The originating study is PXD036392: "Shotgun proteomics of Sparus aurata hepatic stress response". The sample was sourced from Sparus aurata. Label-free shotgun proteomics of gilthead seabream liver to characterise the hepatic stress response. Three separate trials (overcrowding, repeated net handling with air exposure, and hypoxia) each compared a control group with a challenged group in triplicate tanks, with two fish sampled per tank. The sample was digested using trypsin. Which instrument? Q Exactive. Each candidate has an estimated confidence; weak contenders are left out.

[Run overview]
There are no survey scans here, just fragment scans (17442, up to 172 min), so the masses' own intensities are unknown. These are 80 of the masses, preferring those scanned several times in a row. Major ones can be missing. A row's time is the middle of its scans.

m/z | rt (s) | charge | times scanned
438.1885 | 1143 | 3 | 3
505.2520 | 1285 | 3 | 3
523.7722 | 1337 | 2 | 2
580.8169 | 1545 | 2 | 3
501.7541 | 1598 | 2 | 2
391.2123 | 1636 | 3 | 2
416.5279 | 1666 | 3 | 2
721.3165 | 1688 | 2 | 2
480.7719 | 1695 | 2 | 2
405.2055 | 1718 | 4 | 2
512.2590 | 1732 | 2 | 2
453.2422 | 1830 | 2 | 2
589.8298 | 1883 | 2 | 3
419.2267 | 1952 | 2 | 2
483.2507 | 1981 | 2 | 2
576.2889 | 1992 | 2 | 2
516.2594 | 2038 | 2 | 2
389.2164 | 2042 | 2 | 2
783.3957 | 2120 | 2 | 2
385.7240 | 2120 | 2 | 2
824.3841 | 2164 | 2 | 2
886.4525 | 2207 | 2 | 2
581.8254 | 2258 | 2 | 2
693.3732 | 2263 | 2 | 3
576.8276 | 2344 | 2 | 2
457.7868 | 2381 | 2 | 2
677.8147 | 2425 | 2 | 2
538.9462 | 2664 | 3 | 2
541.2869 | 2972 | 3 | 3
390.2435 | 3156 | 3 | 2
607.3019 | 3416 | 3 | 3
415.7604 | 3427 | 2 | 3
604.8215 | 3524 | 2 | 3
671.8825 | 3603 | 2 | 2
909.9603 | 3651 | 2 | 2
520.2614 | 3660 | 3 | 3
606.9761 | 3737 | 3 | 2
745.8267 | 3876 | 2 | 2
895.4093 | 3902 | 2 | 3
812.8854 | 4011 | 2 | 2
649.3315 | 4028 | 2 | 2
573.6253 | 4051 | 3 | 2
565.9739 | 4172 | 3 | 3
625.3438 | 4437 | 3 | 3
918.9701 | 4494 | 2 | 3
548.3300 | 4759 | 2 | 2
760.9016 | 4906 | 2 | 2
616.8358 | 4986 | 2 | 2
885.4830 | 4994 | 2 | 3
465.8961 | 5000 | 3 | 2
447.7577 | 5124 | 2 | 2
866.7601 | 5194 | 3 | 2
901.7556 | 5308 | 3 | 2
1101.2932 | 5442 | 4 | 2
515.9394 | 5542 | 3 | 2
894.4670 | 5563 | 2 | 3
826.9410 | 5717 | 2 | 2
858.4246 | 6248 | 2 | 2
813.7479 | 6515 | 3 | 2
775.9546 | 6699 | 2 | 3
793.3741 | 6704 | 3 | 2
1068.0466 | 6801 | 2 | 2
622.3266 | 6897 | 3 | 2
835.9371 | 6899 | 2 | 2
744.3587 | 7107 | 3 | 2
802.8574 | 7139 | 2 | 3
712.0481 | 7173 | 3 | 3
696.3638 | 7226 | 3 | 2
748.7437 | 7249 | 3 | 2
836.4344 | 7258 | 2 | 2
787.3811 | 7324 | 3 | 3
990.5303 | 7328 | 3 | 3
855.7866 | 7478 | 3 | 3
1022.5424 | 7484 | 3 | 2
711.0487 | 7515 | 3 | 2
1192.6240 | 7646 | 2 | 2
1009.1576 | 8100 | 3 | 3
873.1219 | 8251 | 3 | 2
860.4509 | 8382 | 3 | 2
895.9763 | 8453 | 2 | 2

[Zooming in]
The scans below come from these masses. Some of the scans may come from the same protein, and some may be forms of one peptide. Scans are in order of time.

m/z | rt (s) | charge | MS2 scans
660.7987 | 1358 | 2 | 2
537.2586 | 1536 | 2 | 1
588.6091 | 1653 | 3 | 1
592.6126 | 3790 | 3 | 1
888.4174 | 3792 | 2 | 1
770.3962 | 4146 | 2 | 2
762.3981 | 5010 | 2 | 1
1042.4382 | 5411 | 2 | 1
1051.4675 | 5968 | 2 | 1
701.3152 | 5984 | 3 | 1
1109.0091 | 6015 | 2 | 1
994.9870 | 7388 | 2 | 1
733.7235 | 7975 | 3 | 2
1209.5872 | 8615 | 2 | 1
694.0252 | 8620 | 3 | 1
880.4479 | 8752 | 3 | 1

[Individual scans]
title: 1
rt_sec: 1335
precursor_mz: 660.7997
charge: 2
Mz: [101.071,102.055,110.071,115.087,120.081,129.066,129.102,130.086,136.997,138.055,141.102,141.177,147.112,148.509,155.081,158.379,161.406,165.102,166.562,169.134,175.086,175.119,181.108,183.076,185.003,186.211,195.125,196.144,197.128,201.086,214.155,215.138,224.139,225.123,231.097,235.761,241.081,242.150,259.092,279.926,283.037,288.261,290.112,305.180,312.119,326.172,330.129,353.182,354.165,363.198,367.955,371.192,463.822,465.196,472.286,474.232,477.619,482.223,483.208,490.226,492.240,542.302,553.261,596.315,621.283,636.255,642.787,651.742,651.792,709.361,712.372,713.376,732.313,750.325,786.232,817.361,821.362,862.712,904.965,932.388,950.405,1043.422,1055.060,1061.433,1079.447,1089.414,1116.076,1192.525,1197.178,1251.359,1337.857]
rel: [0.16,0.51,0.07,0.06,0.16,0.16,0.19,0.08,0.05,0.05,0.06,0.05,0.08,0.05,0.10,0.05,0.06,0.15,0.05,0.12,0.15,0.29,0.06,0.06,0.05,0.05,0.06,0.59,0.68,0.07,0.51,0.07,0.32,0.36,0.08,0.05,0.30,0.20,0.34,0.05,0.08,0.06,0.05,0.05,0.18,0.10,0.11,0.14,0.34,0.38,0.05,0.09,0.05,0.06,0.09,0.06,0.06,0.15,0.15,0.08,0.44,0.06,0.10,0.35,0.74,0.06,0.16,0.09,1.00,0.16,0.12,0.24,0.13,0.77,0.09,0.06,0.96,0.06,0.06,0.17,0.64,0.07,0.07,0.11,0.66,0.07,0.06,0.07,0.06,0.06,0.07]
Best candidate: QLEEAEEESTR (99%)
Fragment matches:
y1 175.119
y3 363.198
y4 492.240
y5 621.283
y6 750.325
y7 821.362
y8 950.405
y9 1079.447
y10 1192.525
b2 242.150
b3 371.192
y4-H2O 474.232
y6-H2O 732.313
y8-H2O 932.388
y9-H2O 1061.433
b2-H2O 224.139
b2-NH3 225.123
b3-H2O 353.182
b3-NH3 354.165
b4-H2O 482.223
b4-NH3 483.208
b5-H2O 553.261
a1 101.071
a2 214.155
precursor-H2O²⁺ 651.792
int(EA-H2O) 183.076
int(EA) 201.086
int(EE-CO) 231.097
int(EE-H2O) 241.081
int(EE) 259.092
int(EEA-H2O) 312.119
int(EEA) 330.129
immonium E 102.055

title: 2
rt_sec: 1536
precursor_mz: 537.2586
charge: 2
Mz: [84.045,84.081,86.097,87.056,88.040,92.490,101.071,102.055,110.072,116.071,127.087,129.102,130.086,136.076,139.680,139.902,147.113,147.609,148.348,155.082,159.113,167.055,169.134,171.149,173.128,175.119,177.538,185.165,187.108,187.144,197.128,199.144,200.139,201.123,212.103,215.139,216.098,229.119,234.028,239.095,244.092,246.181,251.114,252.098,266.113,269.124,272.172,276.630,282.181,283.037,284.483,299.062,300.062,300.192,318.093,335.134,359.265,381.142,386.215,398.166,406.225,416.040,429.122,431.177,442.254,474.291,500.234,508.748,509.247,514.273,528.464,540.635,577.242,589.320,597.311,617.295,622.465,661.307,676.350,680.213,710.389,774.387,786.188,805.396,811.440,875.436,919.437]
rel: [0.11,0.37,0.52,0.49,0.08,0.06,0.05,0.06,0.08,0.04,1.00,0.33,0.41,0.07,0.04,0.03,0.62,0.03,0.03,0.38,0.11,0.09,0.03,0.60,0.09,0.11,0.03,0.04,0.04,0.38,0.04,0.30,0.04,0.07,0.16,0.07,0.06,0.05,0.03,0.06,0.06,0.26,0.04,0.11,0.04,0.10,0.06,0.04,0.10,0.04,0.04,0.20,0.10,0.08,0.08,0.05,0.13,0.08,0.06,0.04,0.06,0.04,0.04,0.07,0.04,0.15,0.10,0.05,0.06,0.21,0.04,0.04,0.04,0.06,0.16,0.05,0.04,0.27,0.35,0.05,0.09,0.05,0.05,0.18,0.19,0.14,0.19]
Best candidate: GPNESDDLVK (99%)
Fragment matches:
y1 147.113
y2 246.181
y3 359.265
y4 474.291
y5 589.320
y6 676.350
y7 805.396
y8 919.437
y9²⁺ 508.748
b2 155.082
b3 269.124
b4 398.166
y1-H2O 129.102
y1-NH3 130.086
y9-NH3²⁺ 500.234
b3-H2O 251.114
b3-NH3 252.098
b4-NH3 381.142
a2 127.087
int(DL-CO) 201.123
int(PN) 212.103
int(NE-CO) 216.098
int(DL) 229.119
int(NE) 244.092
int(SDD) 318.093
int(SDDL) 431.177
immonium E-H2O 84.045
immonium K-NH3 84.081
immonium L/I 86.097
immonium N 87.056
immonium D 88.040
immonium E 102.055
y9²⁺ isotope 509.247
Likely interfering peptide: VVTIM[Oxidation]QNPR (2+, m/z 537.29): y1 175.119, b2 199.144, y2 272.172, b3 300.192, y3 386.215, y4 514.273, y5 661.307, y6 774.387, y7 875.436

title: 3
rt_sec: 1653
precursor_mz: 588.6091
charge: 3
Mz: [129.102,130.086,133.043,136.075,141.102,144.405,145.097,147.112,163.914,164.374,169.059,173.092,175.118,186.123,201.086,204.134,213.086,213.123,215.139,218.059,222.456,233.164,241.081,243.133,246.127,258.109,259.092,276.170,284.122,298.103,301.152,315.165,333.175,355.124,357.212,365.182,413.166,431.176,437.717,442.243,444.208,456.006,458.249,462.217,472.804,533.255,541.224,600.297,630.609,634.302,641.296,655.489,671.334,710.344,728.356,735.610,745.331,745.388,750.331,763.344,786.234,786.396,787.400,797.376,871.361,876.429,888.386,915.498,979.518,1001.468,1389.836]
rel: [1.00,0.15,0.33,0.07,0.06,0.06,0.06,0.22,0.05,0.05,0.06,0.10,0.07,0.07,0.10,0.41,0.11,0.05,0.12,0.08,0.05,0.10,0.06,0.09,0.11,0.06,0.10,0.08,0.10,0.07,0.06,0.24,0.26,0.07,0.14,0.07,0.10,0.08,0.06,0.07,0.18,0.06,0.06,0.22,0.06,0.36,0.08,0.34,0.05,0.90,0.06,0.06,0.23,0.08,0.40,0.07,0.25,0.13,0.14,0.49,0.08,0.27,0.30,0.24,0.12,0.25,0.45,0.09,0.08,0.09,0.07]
Best candidate: KVEQDAGC[Carbamidomethyl]LETAEEGK (99%)
Fragment matches:
y1 147.112
y2 204.134
y3 333.175
y4 462.217
y5 533.255
y6 634.302
y7 763.344
y8 876.429
b3 357.212
b5 600.297
b6 671.334
b7 728.356
b8 888.386
b9 1001.468
y1-H2O 129.102
y1-NH3 130.086
y2-H2O 186.123
y3-H2O 315.165
y4-H2O 444.208
y7-H2O 745.331
b7-H2O 710.344
b8-NH3 871.361
int(TA-CO) 145.097
int(TA) 173.092
int(AE) 201.086
int(LE-CO) 215.139
int(GC[Carbamidomethyl]) 218.059
int(EE-H2O) 241.081
int(LE) 243.133
int(EQ) 258.109
int(EE) 259.092
int(ETAE) 431.176
immonium C(cam) 133.043

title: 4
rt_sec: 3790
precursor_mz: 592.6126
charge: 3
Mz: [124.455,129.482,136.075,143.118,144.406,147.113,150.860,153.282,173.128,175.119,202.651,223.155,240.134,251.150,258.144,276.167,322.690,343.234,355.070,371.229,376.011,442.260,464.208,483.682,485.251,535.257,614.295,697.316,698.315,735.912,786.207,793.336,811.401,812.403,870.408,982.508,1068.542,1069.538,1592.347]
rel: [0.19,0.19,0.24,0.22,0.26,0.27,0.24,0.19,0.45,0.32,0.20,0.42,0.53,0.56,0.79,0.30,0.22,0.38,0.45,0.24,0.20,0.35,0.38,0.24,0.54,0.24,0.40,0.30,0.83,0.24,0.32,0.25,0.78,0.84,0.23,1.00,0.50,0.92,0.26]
Best candidate: HLYAEQQLQEMEEK (90%)
Fragment matches:
y1 147.113
y6 793.336
b2 251.150
b4 485.251
b5 614.295
b7 870.408
y2-H2O 258.144
a2 223.155
immonium Y 136.075

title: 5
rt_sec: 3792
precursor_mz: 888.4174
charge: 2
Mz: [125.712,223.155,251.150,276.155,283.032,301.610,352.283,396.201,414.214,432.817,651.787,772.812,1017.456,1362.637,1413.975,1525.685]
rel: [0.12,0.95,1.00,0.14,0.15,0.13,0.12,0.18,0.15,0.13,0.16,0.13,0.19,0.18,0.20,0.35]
Best candidate: HLYAEQQLQEMEEK (60%)
Fragment matches:
y2 276.155
y11 1362.637
y12 1525.685
b2 251.150
b3 414.214
y8-NH3 1017.456
b3-H2O 396.201
a2 223.155

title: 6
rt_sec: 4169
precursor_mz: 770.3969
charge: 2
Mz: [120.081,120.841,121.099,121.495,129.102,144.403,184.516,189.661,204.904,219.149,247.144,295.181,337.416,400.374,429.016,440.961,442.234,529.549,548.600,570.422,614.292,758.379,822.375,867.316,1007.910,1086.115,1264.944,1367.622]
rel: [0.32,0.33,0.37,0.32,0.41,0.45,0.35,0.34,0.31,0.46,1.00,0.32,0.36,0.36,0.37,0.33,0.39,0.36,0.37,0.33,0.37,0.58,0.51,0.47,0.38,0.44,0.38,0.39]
Best candidate: VFLTSGLGGM[Oxidation]SGAQAK (60%)
Fragment matches:
y9 822.375
b2 247.144
y1-H2O 129.102
y9-CH4SO 758.379
a2 219.149
immonium F 120.081

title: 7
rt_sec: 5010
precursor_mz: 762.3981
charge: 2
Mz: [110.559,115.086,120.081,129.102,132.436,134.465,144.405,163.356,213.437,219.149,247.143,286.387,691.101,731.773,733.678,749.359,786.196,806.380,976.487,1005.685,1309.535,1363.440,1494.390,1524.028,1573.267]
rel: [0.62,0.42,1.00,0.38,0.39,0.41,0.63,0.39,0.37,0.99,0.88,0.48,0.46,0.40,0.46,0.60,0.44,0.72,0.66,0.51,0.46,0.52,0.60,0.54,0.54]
Best candidate: VFLTSGLGGMSGAQAK (90%)
Fragment matches:
y8 749.359
y9 806.380
y11 976.487
b2 247.143
y1-H2O 129.102
a2 219.149
immonium F 120.081

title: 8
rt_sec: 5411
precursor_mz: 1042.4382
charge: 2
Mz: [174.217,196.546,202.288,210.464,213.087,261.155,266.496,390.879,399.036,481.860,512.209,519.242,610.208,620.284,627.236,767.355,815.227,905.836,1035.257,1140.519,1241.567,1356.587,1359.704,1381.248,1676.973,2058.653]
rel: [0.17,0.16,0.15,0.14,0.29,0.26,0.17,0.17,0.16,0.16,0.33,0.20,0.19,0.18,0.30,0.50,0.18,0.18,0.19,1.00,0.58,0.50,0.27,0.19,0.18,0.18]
Best candidate: DTPDNNADTPFEFTEENK (90%)
Fragment matches:
y2 261.155
y4 519.242
y5 620.284
y6 767.355
y9 1140.519
y10 1241.567
y11 1356.587
int(PD) 213.087
int(PDNNA) 512.209
int(PDNNAD) 627.236

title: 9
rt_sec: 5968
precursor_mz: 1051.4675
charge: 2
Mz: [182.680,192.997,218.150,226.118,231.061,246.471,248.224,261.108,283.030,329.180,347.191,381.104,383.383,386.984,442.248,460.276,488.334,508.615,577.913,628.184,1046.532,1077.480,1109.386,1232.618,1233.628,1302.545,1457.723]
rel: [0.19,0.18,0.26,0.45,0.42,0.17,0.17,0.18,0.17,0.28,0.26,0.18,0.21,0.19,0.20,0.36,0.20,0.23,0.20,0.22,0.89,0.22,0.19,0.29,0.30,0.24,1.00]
Best candidate: DDANNDPQWSEEQLLEAK (90%)
Fragment matches:
y2 218.150
y3 347.191
y4 460.276
y9 1046.532
y10 1232.618
y12 1457.723
b2 231.061
y3-H2O 329.180
b6-NH3 628.184
int(PQ) 226.118
y10 isotope 1233.628

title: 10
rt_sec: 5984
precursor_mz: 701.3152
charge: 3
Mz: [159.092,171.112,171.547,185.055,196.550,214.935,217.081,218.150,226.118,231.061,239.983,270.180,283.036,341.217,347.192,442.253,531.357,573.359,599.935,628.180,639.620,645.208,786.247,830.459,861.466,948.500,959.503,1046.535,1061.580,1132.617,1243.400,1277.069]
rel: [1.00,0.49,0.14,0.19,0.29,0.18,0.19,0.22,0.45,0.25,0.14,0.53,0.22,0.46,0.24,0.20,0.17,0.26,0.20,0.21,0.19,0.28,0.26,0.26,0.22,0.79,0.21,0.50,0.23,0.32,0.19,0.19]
The same neutral mass as scan 9, in a different charge state and at about the same time. Shared peaks include that scan's b2, y2, y3 and y9.
Best candidate: DDANNDPQWSEEQLLEAK (90%)
Fragment matches:
y2 218.150
y3 347.192
y5 573.359
y7 830.459
y8 959.503
y9 1046.535
b2 231.061
b6 645.208
b6-NH3 628.180
immonium W 159.092

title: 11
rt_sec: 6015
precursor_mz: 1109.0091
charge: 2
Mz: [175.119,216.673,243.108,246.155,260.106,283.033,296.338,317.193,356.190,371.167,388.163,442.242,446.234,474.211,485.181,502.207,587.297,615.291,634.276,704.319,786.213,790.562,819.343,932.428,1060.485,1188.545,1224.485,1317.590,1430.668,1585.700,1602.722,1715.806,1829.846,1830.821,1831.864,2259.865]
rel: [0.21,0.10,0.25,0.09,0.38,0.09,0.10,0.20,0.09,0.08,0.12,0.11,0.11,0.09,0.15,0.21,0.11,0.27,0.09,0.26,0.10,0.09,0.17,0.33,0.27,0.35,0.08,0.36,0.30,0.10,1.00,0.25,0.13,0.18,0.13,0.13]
Best candidate: MQQNIGDLEQQLDEEEAAR (99%)
Fragment matches:
y1 175.119
y2 246.155
y3 317.193
y4 446.234
y6 704.319
y7 819.343
y8 932.428
y9 1060.485
y10 1188.545
y11 1317.590
y12 1430.668
y14 1602.722
y15 1715.806
y16 1829.846
b2 260.106
b3 388.163
b4 502.207
b5 615.291
y14-NH3 1585.700
b4-NH3 485.181
a4 474.211
a5 587.297
int(QN) 243.108
int(QNI) 356.190
int(QQN) 371.167

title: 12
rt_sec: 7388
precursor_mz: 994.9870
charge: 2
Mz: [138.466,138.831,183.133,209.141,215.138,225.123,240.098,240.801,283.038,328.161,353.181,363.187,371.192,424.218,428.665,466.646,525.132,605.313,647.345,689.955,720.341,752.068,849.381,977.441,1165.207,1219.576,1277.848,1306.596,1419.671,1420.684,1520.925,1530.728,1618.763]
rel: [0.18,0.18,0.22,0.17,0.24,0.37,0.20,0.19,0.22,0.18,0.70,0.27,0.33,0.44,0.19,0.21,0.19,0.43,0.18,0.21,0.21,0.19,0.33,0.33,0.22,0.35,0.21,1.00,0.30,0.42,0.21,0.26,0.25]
Best candidate: ELQAQLSELQEDLESEK (99%)
Fragment matches:
y3 363.187
y5 605.313
y6 720.341
y7 849.381
y8 977.441
y10 1219.576
y11 1306.596
y12 1419.671
y14 1618.763
b3 371.192
y13-NH3 1530.728
b2-H2O 225.123
b3-H2O 353.181
b4-H2O 424.218
a2 215.138
int(QAQ) 328.161
y12 isotope 1420.684

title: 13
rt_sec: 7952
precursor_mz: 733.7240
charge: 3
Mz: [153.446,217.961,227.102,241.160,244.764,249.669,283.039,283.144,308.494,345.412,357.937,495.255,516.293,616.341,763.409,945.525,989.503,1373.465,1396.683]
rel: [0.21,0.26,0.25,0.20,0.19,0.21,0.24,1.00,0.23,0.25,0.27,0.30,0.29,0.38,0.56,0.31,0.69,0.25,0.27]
Best candidate: YFPPALHVTLAPEFAQELR (60%)
Fragment matches:
y5 616.341
y6 763.409
y8 989.503
y8²⁺ 495.255
a2 283.144
int(PE) 227.102
int(PPALH) 516.293

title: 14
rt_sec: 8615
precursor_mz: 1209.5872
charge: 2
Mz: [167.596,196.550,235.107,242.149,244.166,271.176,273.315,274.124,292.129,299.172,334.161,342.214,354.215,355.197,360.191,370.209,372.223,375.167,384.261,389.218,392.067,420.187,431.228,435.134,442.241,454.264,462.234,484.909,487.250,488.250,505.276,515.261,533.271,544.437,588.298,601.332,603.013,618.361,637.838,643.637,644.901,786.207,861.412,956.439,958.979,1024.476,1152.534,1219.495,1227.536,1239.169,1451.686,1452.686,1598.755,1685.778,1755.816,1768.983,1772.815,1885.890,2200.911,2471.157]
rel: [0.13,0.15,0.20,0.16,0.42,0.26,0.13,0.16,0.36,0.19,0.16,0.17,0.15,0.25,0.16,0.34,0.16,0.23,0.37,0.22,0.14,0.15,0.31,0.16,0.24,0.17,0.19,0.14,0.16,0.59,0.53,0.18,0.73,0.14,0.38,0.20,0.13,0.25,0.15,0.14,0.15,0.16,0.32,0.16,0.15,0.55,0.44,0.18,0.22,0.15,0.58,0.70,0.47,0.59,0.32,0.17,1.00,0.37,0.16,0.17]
Best candidate: AYGAGLLSSFGELQYC[Carbamidomethyl]LTDQPK (99%)
Fragment matches:
y2 244.166
y3 372.223
y4 487.250
y5 588.298
y7 861.412
y8 1024.476
y9 1152.534
y12 1451.686
y13 1598.755
y14 1685.778
y15 1772.815
y16 1885.890
b2 235.107
b3 292.129
b5 420.187
b6 533.271
y3-H2O 354.215
y3-NH3 355.197
b6-H2O 515.261
a6 505.276
int(LQ) 242.149
int(C[Carbamidomethyl]L) 274.124
int(GAGL) 299.172
int(C[Carbamidomethyl]LT) 375.167
y12 isotope 1452.686

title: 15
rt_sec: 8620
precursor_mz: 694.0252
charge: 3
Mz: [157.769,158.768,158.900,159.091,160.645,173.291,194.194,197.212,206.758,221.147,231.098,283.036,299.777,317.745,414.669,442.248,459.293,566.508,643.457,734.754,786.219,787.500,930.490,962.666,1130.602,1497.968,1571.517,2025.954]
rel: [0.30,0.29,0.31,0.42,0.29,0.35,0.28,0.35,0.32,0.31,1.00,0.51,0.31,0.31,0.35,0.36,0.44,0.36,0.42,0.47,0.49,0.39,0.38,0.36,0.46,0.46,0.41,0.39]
Best candidate: TEVISC[Carbamidomethyl]IFSLNEEVGALAK (60%)
Fragment matches:
y5 459.293
y9 930.490
y11 1130.602
b2 231.098

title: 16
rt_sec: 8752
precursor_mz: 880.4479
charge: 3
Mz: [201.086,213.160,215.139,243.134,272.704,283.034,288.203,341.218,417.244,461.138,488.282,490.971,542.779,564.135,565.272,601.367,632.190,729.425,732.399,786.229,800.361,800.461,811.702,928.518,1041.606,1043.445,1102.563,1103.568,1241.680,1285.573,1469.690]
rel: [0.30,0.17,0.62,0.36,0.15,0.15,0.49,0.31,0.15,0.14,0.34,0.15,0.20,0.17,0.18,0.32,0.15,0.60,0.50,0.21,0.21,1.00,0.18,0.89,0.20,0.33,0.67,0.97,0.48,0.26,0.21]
Best candidate: LEGDFTEIHDQIAELQAQIAELR (99%)
Fragment matches:
y2 288.203
y3 417.244
y4 488.282
y5 601.367
y6 729.425
y7 800.461
y8 928.518
y9 1041.606
y11 1241.680
b2 243.134
b11 1285.573
b13 1469.690
a2 215.139
int(AE) 201.086

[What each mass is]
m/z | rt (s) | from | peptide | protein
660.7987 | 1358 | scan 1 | QLEEAEEESTR | a variant or close relative of MYH9
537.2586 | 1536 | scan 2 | GPNESDDLVK | G6PD
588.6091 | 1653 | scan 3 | KVEQDAGC[Carbamidomethyl]LETAEEGK | MYH9
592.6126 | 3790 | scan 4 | HLYAEQQLQEMEEK | MYH9
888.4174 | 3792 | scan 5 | HLYAEQQLQEMEEK (uncertain) | MYH9, if the peptide is right
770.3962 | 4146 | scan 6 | VFLTSGLGGM[Oxidation]SGAQAK (uncertain) | UROC1, if the peptide is right
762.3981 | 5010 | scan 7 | VFLTSGLGGMSGAQAK | UROC1
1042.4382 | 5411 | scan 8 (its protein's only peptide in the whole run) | DTPDNNADTPFEFTEENK | NDUFV2 (rests on one peptide)
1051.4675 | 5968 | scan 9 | DDANNDPQWSEEQLLEAK | PAICS
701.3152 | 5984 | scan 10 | DDANNDPQWSEEQLLEAK | PAICS
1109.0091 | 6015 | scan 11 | MQQNIGDLEQQLDEEEAAR | MYH9
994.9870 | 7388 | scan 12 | ELQAQLSELQEDLESEK | a variant or close relative of MYH9
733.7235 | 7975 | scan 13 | YFPPALHVTLAPEFAQELR (uncertain) | UROC1, if the peptide is right
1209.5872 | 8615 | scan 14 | AYGAGLLSSFGELQYC[Carbamidomethyl]LTDQPK | PAH
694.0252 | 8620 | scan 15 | TEVISC[Carbamidomethyl]IFSLNEEVGALAK (uncertain) | PAH, if the peptide is right
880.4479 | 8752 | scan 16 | LEGDFTEIHDQIAELQAQIAELR | MYH9

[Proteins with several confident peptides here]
- Scans 1, 3, 4, 11, 12 and 16: 6 peptides of Myosin-9 (MYH9, A0A671YF00) or of its close relatives. Scan 5 may belong here too.